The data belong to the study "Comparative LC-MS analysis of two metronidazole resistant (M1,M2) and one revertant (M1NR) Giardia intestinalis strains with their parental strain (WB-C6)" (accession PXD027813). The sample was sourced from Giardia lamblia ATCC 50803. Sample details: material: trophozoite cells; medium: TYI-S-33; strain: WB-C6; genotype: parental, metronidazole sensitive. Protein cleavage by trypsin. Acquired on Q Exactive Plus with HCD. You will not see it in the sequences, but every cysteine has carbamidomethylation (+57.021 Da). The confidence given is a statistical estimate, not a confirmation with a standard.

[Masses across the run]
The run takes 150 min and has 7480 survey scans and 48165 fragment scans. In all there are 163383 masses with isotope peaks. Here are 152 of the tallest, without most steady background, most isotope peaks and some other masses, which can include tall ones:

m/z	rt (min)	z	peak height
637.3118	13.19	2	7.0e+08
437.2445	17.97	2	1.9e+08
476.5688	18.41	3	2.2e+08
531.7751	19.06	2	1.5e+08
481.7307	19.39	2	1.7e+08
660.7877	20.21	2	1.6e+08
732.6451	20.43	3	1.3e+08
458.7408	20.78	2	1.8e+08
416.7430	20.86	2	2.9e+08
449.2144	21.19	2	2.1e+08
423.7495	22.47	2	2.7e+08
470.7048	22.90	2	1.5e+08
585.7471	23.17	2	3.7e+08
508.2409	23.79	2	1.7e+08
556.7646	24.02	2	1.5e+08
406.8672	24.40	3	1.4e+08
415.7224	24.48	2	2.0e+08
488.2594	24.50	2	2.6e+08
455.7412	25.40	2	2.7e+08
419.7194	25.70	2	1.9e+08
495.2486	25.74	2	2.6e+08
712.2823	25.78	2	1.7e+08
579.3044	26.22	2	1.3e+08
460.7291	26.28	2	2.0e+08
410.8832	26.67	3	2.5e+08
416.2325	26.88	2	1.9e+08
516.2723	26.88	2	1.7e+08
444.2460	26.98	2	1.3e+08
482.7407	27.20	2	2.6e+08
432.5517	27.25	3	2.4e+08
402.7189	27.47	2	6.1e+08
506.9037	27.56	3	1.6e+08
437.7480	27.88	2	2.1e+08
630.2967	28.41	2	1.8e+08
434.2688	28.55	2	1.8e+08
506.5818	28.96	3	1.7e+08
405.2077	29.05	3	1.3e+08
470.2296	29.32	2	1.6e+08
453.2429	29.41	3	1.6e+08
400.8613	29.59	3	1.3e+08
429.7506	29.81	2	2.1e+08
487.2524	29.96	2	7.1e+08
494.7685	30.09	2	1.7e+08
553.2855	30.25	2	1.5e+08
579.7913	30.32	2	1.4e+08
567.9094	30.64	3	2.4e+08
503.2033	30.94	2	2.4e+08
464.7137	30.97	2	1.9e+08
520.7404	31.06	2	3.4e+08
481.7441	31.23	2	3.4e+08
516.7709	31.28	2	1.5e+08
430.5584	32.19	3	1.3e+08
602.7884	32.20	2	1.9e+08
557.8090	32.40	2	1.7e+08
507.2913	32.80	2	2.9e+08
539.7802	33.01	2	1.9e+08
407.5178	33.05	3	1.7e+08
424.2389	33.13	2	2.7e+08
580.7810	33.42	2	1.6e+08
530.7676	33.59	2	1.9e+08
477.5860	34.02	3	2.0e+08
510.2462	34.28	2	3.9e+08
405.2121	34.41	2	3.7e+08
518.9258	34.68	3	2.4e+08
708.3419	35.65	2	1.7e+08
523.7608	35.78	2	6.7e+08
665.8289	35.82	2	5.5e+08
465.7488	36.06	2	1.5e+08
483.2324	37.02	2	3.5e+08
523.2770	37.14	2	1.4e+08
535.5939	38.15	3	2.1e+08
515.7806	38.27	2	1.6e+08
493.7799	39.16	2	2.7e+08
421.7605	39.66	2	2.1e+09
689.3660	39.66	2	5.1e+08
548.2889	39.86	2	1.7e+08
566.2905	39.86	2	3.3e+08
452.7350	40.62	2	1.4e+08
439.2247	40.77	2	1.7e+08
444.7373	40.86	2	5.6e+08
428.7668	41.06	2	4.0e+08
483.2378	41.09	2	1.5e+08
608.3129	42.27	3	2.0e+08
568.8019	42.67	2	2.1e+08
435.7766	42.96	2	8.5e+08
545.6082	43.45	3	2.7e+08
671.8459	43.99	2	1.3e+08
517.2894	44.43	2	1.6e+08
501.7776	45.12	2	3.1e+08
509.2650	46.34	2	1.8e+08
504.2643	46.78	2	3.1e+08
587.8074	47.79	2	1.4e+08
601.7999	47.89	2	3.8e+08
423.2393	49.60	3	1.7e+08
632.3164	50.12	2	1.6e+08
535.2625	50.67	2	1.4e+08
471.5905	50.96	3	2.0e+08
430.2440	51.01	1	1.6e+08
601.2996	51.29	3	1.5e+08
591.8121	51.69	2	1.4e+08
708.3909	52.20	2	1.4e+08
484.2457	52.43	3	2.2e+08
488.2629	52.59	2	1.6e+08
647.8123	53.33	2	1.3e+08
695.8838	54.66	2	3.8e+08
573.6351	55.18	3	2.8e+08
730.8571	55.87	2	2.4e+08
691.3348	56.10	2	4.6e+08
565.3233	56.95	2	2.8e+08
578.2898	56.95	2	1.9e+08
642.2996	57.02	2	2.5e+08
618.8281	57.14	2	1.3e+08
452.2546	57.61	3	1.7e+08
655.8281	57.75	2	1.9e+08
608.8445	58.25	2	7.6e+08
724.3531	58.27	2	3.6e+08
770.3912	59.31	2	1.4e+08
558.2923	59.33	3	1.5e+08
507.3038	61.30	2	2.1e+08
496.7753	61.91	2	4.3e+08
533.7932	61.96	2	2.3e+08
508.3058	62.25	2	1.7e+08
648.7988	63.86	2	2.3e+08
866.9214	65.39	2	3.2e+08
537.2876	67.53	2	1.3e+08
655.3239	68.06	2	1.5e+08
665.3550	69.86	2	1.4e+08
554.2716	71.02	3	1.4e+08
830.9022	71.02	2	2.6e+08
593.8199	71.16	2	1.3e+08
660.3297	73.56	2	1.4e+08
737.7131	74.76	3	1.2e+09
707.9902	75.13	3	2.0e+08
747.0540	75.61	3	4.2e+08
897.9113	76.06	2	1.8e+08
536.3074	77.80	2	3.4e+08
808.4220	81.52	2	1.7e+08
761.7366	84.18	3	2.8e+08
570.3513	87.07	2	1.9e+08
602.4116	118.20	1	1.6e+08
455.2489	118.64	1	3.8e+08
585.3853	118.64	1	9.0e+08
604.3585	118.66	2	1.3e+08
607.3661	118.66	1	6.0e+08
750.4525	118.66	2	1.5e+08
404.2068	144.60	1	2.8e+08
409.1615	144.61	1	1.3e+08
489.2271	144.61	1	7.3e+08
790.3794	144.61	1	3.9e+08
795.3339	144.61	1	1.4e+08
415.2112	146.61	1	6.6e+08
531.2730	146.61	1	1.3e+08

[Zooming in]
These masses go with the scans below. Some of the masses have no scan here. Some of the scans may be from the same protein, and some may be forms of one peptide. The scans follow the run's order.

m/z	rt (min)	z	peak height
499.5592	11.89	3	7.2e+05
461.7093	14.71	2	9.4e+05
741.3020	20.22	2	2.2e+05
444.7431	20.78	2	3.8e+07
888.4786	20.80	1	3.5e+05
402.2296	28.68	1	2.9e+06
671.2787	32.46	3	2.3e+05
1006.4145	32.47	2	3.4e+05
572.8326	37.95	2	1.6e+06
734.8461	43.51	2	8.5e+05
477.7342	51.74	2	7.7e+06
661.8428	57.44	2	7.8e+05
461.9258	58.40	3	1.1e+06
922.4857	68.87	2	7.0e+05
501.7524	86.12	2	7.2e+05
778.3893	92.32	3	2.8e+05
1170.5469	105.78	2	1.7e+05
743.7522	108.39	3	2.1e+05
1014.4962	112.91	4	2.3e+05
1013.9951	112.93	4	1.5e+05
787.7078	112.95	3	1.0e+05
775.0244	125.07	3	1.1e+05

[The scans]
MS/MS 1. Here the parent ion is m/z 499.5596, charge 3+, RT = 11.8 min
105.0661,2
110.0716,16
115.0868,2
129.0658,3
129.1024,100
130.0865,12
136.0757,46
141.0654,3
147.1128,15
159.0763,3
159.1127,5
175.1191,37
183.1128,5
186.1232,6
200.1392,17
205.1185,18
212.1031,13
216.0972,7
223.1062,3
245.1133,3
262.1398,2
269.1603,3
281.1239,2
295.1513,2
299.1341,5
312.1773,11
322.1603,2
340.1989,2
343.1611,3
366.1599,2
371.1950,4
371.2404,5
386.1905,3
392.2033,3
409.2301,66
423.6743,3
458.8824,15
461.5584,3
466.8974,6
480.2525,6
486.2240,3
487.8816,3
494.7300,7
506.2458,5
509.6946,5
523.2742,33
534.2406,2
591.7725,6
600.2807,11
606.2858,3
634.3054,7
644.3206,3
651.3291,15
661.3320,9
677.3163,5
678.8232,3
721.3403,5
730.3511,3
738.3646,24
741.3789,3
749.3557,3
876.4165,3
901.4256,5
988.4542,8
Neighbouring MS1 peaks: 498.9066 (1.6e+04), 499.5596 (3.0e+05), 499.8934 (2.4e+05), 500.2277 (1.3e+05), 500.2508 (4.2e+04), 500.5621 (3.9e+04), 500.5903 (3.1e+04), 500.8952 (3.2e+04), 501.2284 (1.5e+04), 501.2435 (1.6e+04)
Interpreted peaks:
y1 +R: 175.12
y2 +H: 312.18
y3 +P: 409.23
y3++: 205.12
y4 +N: 523.27
y4++: 262.14
y5 +Q: 651.33
y6 +S: 738.36
y7 +Y: 901.43
y8 +S: 988.45
y8++: 494.73
b2 +AK: 200.14
b8++: 423.67
y2-NH3: 295.15
y3-NH3: 392.20
y4-NH3: 506.25
y5-NH3: 634.31
y6-NH3: 721.34
y8-NH3++: 486.22
y11-H3PO4++: 600.28
b2-NH3: 183.11
b3-H3PO4: 269.16
b4-H3PO4: 340.20
b7-H3PO4: 661.33
b9-H3PO4: 876.42
prec-H3PO4+++: 466.90
int. AS-H2O: 141.07
int. AS: 159.08
int. NP: 212.10
int. SQ: 216.10
immonium H: 110.07
immonium Y: 136.08
Candidate: AKS[Phospho]AASYSQNPHR [fairly high]

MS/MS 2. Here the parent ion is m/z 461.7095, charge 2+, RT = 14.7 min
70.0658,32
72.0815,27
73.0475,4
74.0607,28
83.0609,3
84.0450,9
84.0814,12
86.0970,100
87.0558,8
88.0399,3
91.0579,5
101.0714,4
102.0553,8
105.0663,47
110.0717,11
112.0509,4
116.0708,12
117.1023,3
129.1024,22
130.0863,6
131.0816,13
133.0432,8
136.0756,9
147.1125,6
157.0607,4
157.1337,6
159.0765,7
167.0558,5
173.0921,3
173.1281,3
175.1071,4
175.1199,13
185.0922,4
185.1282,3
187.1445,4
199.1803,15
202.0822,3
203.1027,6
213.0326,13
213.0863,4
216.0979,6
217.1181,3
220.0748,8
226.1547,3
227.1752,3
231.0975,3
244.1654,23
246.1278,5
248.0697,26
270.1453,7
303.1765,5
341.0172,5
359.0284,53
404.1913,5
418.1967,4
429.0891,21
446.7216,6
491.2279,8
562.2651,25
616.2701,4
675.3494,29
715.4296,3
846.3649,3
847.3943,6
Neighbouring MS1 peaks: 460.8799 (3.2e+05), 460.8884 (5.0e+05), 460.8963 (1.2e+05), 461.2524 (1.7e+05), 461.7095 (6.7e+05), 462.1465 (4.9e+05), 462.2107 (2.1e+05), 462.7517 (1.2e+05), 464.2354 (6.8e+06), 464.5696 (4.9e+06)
Interpreted peaks:
y1 +K: 147.11
y2 +P: 244.17
y3 +C: 404.19
y4 +S: 491.23
y5 +A: 562.27
y6 +L: 675.35
y7++ +C: 418.20
b2 +SC: 248.07
y1-H2O: 129.10
y1-NH3: 130.09
y2-H2O: 226.15
a2: 220.07
immonium P: 70.07
immonium K-NH3: 84.08
immonium L/I: 86.10
immonium C(cam): 133.04
Candidate: SCLASCPK [high]

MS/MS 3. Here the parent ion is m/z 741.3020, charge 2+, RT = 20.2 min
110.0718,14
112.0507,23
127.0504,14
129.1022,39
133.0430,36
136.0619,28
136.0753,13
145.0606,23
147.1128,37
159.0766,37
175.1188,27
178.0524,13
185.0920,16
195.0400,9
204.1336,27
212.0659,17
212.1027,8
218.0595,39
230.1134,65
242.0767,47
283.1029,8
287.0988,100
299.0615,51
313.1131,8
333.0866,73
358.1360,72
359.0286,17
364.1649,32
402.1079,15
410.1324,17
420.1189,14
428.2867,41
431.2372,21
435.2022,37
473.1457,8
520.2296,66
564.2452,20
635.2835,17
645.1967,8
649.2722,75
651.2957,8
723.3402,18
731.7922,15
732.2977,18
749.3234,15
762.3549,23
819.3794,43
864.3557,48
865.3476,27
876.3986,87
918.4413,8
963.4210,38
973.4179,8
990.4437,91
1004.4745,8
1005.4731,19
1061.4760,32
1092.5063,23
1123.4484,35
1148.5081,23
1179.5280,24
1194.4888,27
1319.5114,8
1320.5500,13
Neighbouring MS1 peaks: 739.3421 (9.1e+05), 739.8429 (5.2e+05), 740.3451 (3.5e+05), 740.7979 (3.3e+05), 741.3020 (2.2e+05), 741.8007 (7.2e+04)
Interpreted peaks:
y1 +R: 175.12
y4 +GCQ: 520.23
y5 +E: 649.27
y6 +I: 762.35
y7 +G: 819.38
y8 +G: 876.40
y9 +N: 990.44
y10 +A: 1061.48
y11 +S: 1148.51
y13 +GD: 1320.55
b2 +CG: 218.06
b3 +D: 333.09
b4 +S: 420.12
y9-NH3: 973.42
b4-H2O: 402.11
b5-H2O: 473.15
b7-NH3: 645.20
a1: 133.04
prec-H2O++: 731.79
prec-H2O++ isotope: 732.30
Candidate: CGDSANGGIEGCQR picked at isotope +1 [high]

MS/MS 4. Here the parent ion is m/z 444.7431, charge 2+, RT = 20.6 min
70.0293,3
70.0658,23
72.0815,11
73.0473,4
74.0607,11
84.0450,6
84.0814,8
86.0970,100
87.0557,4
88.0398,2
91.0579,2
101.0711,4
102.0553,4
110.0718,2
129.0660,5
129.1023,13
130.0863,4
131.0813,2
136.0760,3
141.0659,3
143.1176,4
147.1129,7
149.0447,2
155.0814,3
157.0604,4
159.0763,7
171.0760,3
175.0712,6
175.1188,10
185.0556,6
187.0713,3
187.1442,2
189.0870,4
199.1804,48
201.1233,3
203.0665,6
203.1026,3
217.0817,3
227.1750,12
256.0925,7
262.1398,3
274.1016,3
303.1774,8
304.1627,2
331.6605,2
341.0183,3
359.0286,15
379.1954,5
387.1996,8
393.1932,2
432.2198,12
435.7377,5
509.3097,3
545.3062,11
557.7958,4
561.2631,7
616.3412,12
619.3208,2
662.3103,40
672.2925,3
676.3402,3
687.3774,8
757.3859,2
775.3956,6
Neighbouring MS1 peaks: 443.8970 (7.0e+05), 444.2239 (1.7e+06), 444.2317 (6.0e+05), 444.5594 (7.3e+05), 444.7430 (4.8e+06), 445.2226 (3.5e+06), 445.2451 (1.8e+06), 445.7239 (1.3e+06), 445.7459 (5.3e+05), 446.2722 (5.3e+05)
Interpreted peaks:
y1 +R: 175.12
y2 +Q: 303.18
y3 +E: 432.22
y4 +E: 561.26
y5 +T: 662.31
y5++: 331.66
y6 +L: 775.40
b2 +LL: 227.18
y6-H2O: 757.39
y6-H2O++: 379.20
a2: 199.18
prec-H2O++: 435.74
immonium T: 74.06
immonium E-H2O: 84.05
immonium L/I: 86.10
immonium Q: 101.07
immonium E: 102.06
Candidate: LLTEEQR [high]

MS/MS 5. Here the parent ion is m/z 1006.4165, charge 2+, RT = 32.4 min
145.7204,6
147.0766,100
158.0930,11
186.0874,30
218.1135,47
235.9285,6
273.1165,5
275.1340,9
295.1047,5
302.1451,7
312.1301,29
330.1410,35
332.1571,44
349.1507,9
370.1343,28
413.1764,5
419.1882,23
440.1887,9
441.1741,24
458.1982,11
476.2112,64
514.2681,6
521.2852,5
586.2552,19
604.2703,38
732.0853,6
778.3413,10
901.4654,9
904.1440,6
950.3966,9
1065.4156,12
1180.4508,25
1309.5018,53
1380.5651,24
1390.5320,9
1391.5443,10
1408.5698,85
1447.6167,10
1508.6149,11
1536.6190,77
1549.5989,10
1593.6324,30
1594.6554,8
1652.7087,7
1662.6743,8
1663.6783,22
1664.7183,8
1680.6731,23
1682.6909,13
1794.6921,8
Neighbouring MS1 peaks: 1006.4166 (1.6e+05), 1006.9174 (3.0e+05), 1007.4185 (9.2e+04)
Interpreted peaks:
y1 +Q: 147.08
y2 +A: 218.11
y3 +G: 275.13
y4 +G: 332.16
y5 +S: 419.19
y6 +G: 476.21
y7 +Q: 604.27
y15: 1447.62
y17 +DT: 1663.68
b2 +NA: 186.09
b3 +Y: 349.15
b7: 778.34
b9 +GD: 950.40
b10 +D: 1065.42
b11 +D: 1180.45
b12 +E: 1309.50
b13 +V: 1408.57
b14 +Q: 1536.62
b15 +G: 1593.63
b16 +S: 1680.67
y6-H2O: 458.20
y7-H2O: 586.26
b13-NH3: 1391.54
b16-H2O: 1662.67
a2: 158.09
a13: 1380.57
int. QGSG: 330.14
Candidate: NAYDTGRGDDDEVQGSGGAQ [high]

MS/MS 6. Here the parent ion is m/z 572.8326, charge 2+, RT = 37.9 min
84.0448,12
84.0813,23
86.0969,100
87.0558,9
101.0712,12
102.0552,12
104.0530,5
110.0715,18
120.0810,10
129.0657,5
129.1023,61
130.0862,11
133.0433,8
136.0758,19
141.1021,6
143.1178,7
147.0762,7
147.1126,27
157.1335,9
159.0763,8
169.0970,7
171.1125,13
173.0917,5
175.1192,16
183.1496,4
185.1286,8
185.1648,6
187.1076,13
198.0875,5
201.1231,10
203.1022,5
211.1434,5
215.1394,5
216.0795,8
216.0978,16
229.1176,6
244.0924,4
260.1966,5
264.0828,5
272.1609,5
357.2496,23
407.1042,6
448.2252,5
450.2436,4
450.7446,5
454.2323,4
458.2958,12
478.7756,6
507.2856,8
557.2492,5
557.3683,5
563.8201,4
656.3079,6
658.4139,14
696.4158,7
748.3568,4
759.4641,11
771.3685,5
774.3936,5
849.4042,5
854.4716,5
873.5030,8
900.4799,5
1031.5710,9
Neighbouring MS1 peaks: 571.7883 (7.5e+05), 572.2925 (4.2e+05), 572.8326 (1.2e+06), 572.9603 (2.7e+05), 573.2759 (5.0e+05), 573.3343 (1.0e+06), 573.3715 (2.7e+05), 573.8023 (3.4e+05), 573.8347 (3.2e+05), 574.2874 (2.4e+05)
Interpreted peaks:
y1 +K: 147.11
y2 +I: 260.20
y3 +P: 357.25
y4 +T: 458.30
y5 +V: 557.37
y6 +T: 658.41
y7 +T: 759.46
y8 +N: 873.50
y10 +GT: 1031.57
b2 +LG: 171.11
b3 +T: 272.16
y1-H2O: 129.10
y1-NH3: 130.09
y9-H2O++: 478.78
y10-H2O++: 507.29
a2: 143.12
immonium K-NH3: 84.08
immonium L/I: 86.10
immonium N: 87.06
Candidate: LGTNTTVTPIK [high]

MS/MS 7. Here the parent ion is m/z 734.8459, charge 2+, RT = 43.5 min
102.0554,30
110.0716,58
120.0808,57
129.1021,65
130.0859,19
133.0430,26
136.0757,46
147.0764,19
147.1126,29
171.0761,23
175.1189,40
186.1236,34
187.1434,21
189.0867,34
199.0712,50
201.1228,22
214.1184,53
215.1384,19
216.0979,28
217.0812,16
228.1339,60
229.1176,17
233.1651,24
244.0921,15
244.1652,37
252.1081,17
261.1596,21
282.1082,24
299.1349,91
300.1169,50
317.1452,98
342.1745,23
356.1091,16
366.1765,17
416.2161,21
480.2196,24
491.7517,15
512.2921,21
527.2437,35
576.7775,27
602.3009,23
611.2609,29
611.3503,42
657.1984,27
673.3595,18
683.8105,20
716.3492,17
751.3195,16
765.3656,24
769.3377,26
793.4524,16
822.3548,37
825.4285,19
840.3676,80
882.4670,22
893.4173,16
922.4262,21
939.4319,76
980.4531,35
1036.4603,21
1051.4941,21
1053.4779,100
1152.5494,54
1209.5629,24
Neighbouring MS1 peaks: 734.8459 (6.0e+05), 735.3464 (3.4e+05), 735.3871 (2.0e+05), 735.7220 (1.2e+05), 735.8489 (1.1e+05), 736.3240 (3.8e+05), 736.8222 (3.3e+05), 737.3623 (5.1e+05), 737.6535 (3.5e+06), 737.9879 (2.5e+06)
Interpreted peaks:
y1 +K: 147.11
y9: 1053.48
y9++: 527.24
y10 +V: 1152.55
y10++: 576.78
y11 +G: 1209.56
y1-H2O: 129.10
y1-NH3: 130.09
y9-NH3: 1036.46
immonium E: 102.06
immonium C(cam): 133.04
Candidate: AEGGVCKECGKGSK picked at isotope +2 [medium]

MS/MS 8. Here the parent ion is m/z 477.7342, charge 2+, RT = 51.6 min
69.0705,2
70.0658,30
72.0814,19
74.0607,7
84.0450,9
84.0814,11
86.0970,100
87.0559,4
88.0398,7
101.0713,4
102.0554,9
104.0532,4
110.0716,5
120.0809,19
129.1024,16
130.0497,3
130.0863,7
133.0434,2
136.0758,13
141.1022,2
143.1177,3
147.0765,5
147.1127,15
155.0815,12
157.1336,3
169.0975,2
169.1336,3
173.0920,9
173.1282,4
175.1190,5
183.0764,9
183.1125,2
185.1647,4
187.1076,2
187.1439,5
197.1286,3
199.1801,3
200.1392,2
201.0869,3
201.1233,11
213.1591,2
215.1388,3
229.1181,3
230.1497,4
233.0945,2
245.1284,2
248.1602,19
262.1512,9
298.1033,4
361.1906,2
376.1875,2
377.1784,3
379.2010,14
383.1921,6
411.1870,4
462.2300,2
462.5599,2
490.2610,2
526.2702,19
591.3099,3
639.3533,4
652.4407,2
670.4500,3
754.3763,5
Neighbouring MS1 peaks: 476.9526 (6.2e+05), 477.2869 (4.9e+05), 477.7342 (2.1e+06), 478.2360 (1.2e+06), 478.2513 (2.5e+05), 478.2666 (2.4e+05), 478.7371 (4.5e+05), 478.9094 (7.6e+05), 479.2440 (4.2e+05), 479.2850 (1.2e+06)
Interpreted peaks:
y1 +K: 147.11
y2 +T: 248.16
y3 +M: 379.20
y4 +F: 526.27
y5 +L: 639.35
y6 +D: 754.38
b2 +EA: 201.09
y1-H2O: 129.10
y1-NH3: 130.09
y2-H2O: 230.15
y3-H2O: 361.19
b2-H2O: 183.08
b3-H2O: 298.10
b4-H2O: 411.19
a1: 102.06
a2: 173.09
int. DL-CO: 201.12
int. DL: 229.12
int. MT: 233.09
int. DLF: 376.19
immonium T: 74.06
immonium E-H2O: 84.05
immonium K-NH3: 84.08
immonium L/I: 86.10
immonium D: 88.04
immonium M: 104.05
immonium F: 120.08
Candidate: EADLFMTK [high]

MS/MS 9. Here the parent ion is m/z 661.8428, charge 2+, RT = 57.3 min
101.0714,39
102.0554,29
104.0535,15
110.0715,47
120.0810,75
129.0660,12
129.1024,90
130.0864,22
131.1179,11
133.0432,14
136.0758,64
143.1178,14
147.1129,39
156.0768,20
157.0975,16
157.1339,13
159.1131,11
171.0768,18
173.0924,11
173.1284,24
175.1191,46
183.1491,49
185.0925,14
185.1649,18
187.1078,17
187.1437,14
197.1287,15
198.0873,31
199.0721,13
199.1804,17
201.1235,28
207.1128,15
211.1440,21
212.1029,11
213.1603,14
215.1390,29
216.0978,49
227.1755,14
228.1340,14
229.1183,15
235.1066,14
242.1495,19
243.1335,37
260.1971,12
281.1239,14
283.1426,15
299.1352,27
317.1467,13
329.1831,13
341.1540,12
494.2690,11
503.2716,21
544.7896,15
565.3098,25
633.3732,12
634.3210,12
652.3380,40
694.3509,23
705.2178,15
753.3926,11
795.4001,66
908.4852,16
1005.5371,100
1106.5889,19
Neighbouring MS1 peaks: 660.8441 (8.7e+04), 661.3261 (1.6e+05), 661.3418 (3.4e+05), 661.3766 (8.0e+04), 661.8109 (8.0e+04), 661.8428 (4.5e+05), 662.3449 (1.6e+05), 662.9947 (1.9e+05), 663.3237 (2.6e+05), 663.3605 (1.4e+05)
Interpreted peaks:
y1 +R: 175.12
y4 +YIN: 565.31
y5 +E: 694.35
y6 +T: 795.40
y7 +I: 908.49
y8 +P: 1005.54
y8++: 503.27
y9 +T: 1106.59
b2 +QS: 216.10
b3 +T: 317.15
y8-H2O++: 494.27
y9-H2O++: 544.79
b2-H2O: 198.09
b2-NH3: 199.07
b3-H2O: 299.14
a1: 101.07
prec-H2O++: 652.34
immonium E: 102.06
immonium Y: 136.08
Candidate: QSTPITEYINR picked at isotope +1 [high]

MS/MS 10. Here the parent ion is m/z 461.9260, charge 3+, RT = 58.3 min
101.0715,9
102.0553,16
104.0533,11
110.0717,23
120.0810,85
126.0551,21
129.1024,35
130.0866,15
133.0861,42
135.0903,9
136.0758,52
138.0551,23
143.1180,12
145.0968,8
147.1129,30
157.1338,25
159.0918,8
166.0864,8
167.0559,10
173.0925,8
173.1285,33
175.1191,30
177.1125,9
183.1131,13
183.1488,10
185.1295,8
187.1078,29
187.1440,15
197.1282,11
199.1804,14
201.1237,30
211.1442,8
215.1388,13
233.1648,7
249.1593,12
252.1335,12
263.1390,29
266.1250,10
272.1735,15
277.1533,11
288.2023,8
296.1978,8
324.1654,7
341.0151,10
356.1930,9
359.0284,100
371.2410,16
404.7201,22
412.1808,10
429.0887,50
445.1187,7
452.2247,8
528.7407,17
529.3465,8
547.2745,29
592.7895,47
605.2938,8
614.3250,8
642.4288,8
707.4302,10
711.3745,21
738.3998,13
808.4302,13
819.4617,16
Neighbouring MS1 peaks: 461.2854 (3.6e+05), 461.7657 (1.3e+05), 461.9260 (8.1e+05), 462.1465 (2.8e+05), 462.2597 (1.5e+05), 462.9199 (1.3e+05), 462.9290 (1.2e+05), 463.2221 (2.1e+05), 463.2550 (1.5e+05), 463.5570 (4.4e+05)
Interpreted peaks:
y1 +R: 175.12
y3 +PV: 371.24
y5 +NE: 614.33
y6 +P: 711.37
y6++: 356.19
y7 +P: 808.43
y7++: 404.72
b2 +VT: 201.12
b2-H2O: 183.11
b3-H2O: 296.20
a2: 173.13
immonium E: 102.06
immonium Y: 136.08
Candidate: VTIYVPPNEPVR [high]

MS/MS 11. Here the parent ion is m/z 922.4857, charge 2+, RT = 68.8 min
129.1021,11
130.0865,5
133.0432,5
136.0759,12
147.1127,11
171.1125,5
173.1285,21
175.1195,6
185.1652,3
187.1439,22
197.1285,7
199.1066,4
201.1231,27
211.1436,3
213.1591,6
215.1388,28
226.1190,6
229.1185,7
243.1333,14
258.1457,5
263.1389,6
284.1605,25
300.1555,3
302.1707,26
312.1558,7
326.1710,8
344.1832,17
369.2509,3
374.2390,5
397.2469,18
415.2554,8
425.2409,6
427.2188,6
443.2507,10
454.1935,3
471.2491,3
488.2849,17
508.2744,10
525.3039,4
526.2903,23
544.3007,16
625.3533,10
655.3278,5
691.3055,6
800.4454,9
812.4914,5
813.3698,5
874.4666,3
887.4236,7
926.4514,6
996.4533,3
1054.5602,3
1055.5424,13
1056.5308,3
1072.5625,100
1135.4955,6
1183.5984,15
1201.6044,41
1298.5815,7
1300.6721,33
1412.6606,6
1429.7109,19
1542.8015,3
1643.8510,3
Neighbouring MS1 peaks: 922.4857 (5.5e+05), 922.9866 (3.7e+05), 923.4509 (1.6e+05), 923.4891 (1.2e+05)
Interpreted peaks:
y1 +K: 147.11
y12: 1429.71
y13 +L: 1542.80
y14 +T: 1643.85
b2 +SI: 201.12
b3 +T: 302.17
b4 +L: 415.26
y1-H2O: 129.10
y1-NH3: 130.09
b3-H2O: 284.16
b4-H2O: 397.25
a2: 173.13
int. PIES: 427.22
Candidate: SITLHM[Oxidation]QTKQPIESSK [low]

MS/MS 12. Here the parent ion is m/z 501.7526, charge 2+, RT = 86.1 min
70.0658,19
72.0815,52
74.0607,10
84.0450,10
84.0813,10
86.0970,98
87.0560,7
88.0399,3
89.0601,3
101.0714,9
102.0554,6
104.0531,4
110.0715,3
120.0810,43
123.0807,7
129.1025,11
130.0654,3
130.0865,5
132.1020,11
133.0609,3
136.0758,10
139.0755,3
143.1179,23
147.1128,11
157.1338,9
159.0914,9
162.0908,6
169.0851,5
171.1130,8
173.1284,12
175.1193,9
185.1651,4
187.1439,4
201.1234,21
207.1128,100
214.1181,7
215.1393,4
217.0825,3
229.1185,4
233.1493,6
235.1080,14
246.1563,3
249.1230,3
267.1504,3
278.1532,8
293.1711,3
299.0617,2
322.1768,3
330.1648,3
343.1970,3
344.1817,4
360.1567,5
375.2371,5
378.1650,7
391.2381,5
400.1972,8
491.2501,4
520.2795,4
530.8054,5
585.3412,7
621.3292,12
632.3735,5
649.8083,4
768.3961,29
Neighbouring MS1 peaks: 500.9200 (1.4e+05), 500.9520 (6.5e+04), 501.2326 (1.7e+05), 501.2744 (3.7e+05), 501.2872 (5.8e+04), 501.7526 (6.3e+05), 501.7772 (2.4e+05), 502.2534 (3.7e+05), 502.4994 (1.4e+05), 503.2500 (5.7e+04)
Interpreted peaks:
y1 +K: 147.11
y2 +M: 278.15
y3 +L: 391.24
y4 +E: 520.28
y5 +T: 621.33
y6 +F: 768.40
b2 +SF: 235.11
y1-H2O: 129.10
y1-NH3: 130.09
a2: 207.11
int. FT: 249.12
int. TEL: 344.18
int. FTE-H2O: 360.16
int. FTE: 378.17
int. FTEL: 491.25
immonium T: 74.06
immonium E-H2O: 84.05
immonium K-NH3: 84.08
immonium L/I: 86.10
immonium E: 102.06
immonium M: 104.05
immonium F: 120.08
Candidate: SFFTELMK [high]

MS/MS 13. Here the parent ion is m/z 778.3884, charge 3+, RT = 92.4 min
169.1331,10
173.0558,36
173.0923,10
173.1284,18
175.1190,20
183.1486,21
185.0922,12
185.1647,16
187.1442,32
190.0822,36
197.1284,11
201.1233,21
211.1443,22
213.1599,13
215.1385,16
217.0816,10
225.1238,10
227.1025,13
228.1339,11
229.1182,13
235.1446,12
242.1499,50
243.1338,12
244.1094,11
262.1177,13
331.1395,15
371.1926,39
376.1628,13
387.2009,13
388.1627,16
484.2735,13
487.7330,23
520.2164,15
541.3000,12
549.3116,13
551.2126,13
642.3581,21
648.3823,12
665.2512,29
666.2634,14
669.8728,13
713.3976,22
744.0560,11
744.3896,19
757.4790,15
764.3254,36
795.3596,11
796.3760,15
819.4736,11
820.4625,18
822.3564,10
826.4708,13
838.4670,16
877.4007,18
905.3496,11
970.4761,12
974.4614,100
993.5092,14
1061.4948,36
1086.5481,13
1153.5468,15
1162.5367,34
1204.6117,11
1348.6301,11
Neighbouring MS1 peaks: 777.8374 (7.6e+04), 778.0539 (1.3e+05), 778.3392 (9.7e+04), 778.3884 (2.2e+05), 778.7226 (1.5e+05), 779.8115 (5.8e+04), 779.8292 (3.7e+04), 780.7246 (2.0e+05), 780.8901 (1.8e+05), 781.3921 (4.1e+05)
Interpreted peaks:
y4: 551.21
y5 +N: 665.25
y6 +V: 764.33
y7 +L: 877.40
y8 +P: 974.46
y8++: 487.73
y9 +S: 1061.49
y10 +T: 1162.54
b2 +IQ: 242.15
b3 +E: 371.19
b4 +L: 484.27
b5 +G: 541.30
b8 +PSI: 838.47
b2-NH3: 225.12
b8-H2O: 820.46
Candidate: IQELGPSIFNATSPLVNCEDK picked at isotope +1 [high]

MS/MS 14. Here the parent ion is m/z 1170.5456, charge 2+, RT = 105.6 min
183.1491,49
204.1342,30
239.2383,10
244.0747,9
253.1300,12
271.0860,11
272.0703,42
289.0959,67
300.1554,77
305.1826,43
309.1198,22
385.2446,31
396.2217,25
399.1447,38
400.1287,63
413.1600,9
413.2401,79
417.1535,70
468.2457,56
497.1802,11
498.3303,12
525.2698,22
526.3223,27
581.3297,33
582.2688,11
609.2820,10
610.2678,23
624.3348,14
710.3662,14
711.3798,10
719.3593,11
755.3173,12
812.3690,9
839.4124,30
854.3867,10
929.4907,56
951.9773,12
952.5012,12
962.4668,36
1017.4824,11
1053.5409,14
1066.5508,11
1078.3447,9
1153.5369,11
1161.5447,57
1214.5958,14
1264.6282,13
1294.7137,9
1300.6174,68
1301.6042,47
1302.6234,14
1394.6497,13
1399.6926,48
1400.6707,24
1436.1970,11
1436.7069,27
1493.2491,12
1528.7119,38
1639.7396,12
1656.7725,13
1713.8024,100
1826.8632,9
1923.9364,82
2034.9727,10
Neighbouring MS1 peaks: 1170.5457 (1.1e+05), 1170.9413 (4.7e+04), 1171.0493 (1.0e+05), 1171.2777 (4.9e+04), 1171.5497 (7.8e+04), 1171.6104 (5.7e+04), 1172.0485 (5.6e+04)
Interpreted peaks:
y2 +GK: 204.13
y3 +T: 305.18
y4 +Y: 468.25
y5 +L: 581.33
y6 +E: 710.37
y7 +E: 839.41
y8 +L: 952.50
y9 +T: 1053.54
y11 +SC: 1300.62
y12 +V: 1399.69
y13 +E: 1528.71
y14 +Q: 1656.77
y15 +G: 1713.80
y16 +I: 1826.86
y17 +P: 1923.94
y17++: 962.47
b2 +QC: 289.10
b3 +Q: 417.15
b7: 812.37
y14-NH3: 1639.74
y18-NH3: 2034.97
y18-H2O++: 1017.48
b2-H2O: 271.09
b2-NH3: 272.07
b3-H2O: 399.14
b3-NH3: 400.13
b4-NH3: 497.18
b5-H2O: 609.28
b5-NH3: 610.27
prec-H2O++: 1161.54
int. QPIG: 396.22
int. PIGQE: 525.27
int. PIGQEV: 624.33
Candidate: QCQPIGQEVSCTLEELYTGK [high]

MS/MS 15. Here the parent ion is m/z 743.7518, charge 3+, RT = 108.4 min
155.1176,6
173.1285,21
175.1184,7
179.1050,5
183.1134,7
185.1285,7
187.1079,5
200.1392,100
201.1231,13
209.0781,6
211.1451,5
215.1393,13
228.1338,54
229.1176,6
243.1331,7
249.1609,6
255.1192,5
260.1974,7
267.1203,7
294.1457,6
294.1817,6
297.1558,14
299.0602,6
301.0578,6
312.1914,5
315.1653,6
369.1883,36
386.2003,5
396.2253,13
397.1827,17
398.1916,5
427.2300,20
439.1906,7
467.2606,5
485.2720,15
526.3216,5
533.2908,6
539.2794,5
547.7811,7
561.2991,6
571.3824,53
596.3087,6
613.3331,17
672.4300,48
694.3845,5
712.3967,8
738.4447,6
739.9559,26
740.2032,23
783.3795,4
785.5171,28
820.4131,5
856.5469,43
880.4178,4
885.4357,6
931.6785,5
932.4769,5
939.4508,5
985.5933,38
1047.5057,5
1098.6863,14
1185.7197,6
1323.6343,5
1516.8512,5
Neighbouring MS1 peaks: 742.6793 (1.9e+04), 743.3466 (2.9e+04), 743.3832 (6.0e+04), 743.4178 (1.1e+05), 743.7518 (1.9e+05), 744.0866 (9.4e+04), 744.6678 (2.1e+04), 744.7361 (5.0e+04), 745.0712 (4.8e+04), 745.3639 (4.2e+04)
Interpreted peaks:
y2 +IK: 260.20
y5 +PTL: 571.38
y6 +T: 672.43
y7 +L: 785.52
y8 +A: 856.55
y9 +E: 985.59
y10 +L: 1098.69
y11 +S: 1185.72
y14 +ETT: 1516.85
b2 +NI: 228.13
b3 +S: 315.17
b5 +VA: 485.27
b6 +Q: 613.33
b7 +V: 712.40
b3-H2O: 297.16
b4-H2O: 396.23
b5-H2O: 467.26
b6-NH3: 596.31
b7-H2O: 694.38
a2: 200.14
int. IS-CO: 173.13
int. IS-H2O: 183.11
int. AL: 185.13
int. SV: 187.11
int. IS: 201.12
int. LT: 215.14
int. VE: 229.12
int. LE: 243.13
int. LTP-H2O: 294.18
int. LTP: 312.19
Candidate: NISVAQVETTSLEALTPTLIK picked at isotope +1 [high]

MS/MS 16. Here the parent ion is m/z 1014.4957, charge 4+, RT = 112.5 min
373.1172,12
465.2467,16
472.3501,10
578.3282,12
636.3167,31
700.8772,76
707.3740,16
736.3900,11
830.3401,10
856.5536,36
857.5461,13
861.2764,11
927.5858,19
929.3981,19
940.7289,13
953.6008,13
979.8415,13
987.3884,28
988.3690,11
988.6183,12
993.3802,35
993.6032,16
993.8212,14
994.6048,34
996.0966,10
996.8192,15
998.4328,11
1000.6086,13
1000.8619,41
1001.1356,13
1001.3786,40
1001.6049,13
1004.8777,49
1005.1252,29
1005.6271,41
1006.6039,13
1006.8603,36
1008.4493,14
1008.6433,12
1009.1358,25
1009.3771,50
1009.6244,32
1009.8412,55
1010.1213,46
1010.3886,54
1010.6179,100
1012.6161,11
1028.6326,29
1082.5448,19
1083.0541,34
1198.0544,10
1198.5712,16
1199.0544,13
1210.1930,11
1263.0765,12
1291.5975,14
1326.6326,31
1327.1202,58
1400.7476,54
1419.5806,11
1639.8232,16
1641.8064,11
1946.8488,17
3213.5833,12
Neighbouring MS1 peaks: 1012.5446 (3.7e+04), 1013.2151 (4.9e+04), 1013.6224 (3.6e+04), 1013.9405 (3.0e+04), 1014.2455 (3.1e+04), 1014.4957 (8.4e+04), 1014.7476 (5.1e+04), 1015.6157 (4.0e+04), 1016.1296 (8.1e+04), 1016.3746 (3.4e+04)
Interpreted peaks:
y4: 472.35
y8: 856.55
y9 +A: 927.59
y10 +T: 1028.63
y13 +PDC: 1400.75
y13++: 700.88
y14++ +A: 736.39
b4: 465.25
b5 +I: 578.33
b6 +E: 707.37
b15: 1639.82
b22++: 1198.05
b24++ +WA: 1326.63
y10-H2O: 1010.62
y22-NH3++: 1198.57
int. PDC: 373.12
Candidate: IDVHIEPGAFDGFQIPHYGEGDWAPDCTAGDLVIIVK picked at isotope +3 [fairly high]

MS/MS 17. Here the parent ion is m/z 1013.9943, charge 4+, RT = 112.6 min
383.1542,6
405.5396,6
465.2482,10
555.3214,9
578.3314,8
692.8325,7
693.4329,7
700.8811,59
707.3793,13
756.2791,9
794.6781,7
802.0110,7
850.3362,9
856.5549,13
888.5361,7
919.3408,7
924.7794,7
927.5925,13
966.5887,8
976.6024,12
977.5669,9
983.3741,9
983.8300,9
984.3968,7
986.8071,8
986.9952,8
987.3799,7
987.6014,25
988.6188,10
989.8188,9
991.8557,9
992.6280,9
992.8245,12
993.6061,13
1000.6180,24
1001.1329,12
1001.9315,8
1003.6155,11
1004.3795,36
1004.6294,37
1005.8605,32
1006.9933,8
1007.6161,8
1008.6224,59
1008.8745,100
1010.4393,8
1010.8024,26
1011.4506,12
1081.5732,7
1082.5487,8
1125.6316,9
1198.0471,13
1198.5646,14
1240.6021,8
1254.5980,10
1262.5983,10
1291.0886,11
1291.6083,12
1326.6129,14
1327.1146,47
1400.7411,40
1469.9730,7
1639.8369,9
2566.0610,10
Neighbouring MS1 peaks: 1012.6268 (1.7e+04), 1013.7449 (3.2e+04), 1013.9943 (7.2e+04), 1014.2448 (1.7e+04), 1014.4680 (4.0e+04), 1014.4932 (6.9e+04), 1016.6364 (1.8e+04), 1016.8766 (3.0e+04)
Interpreted peaks:
y8: 856.55
y9 +A: 927.59
y13: 1400.74
y13++: 700.88
b4: 465.25
b5 +I: 578.33
b6 +E: 707.38
b15: 1639.84
b22++: 1198.05
b23++ +W: 1291.09
b24++ +A: 1326.61
y22-NH3++: 1198.56
y23-H2O++: 1254.60
b24++ isotope: 1327.11
Candidate: IDVHIEPGAFDGFQIPHYGEGDWAPDCTAGDLVIIVK picked at isotope +1 [fairly high]

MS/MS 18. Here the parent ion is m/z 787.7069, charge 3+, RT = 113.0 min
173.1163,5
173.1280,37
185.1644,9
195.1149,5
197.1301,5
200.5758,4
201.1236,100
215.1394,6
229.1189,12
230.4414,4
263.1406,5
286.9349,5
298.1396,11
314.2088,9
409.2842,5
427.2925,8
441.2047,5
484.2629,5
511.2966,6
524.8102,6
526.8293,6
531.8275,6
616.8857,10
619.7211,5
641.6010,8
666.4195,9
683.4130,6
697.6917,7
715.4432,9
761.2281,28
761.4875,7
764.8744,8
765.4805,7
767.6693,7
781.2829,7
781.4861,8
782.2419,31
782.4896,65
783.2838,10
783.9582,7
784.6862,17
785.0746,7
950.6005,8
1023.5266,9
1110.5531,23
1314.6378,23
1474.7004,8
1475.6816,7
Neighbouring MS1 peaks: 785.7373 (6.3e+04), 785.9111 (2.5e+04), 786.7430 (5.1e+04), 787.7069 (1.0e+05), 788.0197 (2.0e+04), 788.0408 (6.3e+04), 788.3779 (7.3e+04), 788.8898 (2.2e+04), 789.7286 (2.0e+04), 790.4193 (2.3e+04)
Interpreted peaks:
y4: 511.30
y8: 1023.53
y9 +S: 1110.55
y11 +GF: 1314.64
y12 +C: 1474.70
b2 +DI: 229.12
b3-H2O: 298.14
a2: 201.12
int. ISL: 314.21
Candidate: DISLEESLCGFSYTFTHLNK [fairly high]

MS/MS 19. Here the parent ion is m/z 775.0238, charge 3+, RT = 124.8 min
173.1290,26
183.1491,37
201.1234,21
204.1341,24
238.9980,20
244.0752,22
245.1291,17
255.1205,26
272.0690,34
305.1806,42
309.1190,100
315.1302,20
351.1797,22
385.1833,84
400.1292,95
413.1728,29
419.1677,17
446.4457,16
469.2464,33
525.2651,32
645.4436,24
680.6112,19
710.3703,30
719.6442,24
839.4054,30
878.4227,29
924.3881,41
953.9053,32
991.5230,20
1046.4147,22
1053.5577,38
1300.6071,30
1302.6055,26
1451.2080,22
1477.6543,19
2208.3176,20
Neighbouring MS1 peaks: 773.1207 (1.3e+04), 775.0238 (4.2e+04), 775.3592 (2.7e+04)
Compared with scan 14, this peptide measures about 17.03 Da lighter. Shared peaks include that scan's y2, y3, y6, y7, y9 and y11. Shifted by that mass: that scan's b2 to 272.07, b3 to 400.13.
Interpreted peaks:
y2 +GK: 204.13
y3 +T: 305.18
y6 +ELY: 710.37
y7 +E: 839.41
y9 +TL: 1053.56
y11 +SC: 1300.61
b2 +[Gln->pyro-Glu]-QC: 272.07
b3 +Q: 400.13
b8: 924.39
a2: 244.08
int. GQE: 315.13
int. PIGQE: 525.27
Candidate: [Gln->pyro-Glu]-QCQPIGQEVSCTLEELYTGK [fairly high]

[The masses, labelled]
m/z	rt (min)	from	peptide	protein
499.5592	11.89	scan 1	AKS[Phospho]AASYSQNPHR	Uncharacterized protein (A0A644F0V1)
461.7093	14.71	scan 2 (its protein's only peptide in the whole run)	SCLASCPK	High cysteine membrane protein VSP-like (A8BVV3) (rests on one peptide)
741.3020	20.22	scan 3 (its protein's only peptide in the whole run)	CGDSANGGIEGCQR picked at isotope +1	High cysteine membrane protein VSP-like (A8BVV3) (rests on one peptide)
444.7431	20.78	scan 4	LLTEEQR	Chaperone protein DnaJ subfamily A (A8BQU9)
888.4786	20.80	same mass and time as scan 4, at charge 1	LLTEEQR	Chaperone protein DnaJ subfamily A (A8BQU9)
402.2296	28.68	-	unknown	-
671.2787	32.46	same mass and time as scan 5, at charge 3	NAYDTGRGDDDEVQGSGGAQ	Chaperone protein DnaJ subfamily A (A8BQU9)
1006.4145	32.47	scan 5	NAYDTGRGDDDEVQGSGGAQ	Chaperone protein DnaJ subfamily A (A8BQU9)
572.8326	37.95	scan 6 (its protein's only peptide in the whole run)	LGTNTTVTPIK	inorganic diphosphatase (A8B5T0) (rests on one peptide)
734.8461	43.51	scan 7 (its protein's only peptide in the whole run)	AEGGVCKECGKGSK picked at isotope +2 (uncertain)	High cysteine membrane protein VSP-like (A8BVV3), if the peptide is right (rests on one peptide)
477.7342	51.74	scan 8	EADLFMTK	Chaperone protein DnaJ subfamily A (A8BQU9)
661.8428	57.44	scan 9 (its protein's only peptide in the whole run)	QSTPITEYINR picked at isotope +1	inorganic diphosphatase (A8B5T0) (rests on one peptide)
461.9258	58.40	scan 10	VTIYVPPNEPVR	Chaperone protein DnaJ subfamily A (A8BQU9)
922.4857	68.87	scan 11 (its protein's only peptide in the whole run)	SITLHM[Oxidation]QTKQPIESSK (only a guess)	Uncharacterized protein (D3KGZ4), if the peptide is right (rests on one peptide)
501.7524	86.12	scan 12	SFFTELMK	Uncharacterized protein (A0A644F0V1)
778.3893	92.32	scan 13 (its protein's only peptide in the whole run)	IQELGPSIFNATSPLVNCEDK picked at isotope +1	inorganic diphosphatase (A8B5T0) (rests on one peptide)
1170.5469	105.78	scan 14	QCQPIGQEVSCTLEELYTGK	Chaperone protein DnaJ subfamily A (A8BQU9)
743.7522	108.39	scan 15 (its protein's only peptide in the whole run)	NISVAQVETTSLEALTPTLIK picked at isotope +1	inorganic diphosphatase (A8B5T0) (rests on one peptide)
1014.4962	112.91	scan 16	IDVHIEPGAFDGFQIPHYGEGDWAPDCTAGDLVIIVK picked at isotope +3	Chaperone protein DnaJ subfamily A (A8BQU9)
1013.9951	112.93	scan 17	IDVHIEPGAFDGFQIPHYGEGDWAPDCTAGDLVIIVK picked at isotope +1	Chaperone protein DnaJ subfamily A (A8BQU9)
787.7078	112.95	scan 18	DISLEESLCGFSYTFTHLNK	Chaperone protein DnaJ subfamily A (A8BQU9)
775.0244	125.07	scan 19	[Gln->pyro-Glu]-QCQPIGQEVSCTLEELYTGK	Chaperone protein DnaJ subfamily A (A8BQU9)

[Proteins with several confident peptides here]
- Scans 1 and 12: 2 peptides of Uncharacterized protein (GL50803_004883, A0A644F0V1). These scans cover residues 188-200 and 1254-1261 of its 1471 residues.
- Scans 2 and 3: 2 peptides of High cysteine membrane protein VSP-like (GL50803_00112305, A8BVV3). These scans cover residues 349-362 and 386-393 of its 825 residues. Scan 7 may belong here too.
- Scans 4, 5, 8, 10, 14, 16, 17, 18 and 19: 7 peptides of Chaperone protein DnaJ subfamily A (GL50803_009808, A8BQU9). These scans cover residues 101-120, 207-243, 254-281, 284-295, 330-336 and 386-405 of its 409 residues.
- Scans 6, 9, 13 and 15: 4 peptides of inorganic diphosphatase (GL50803_008074, A8B5T0). These scans cover residues 378-388, 474-484, 551-571 and 590-610 of its 691 residues.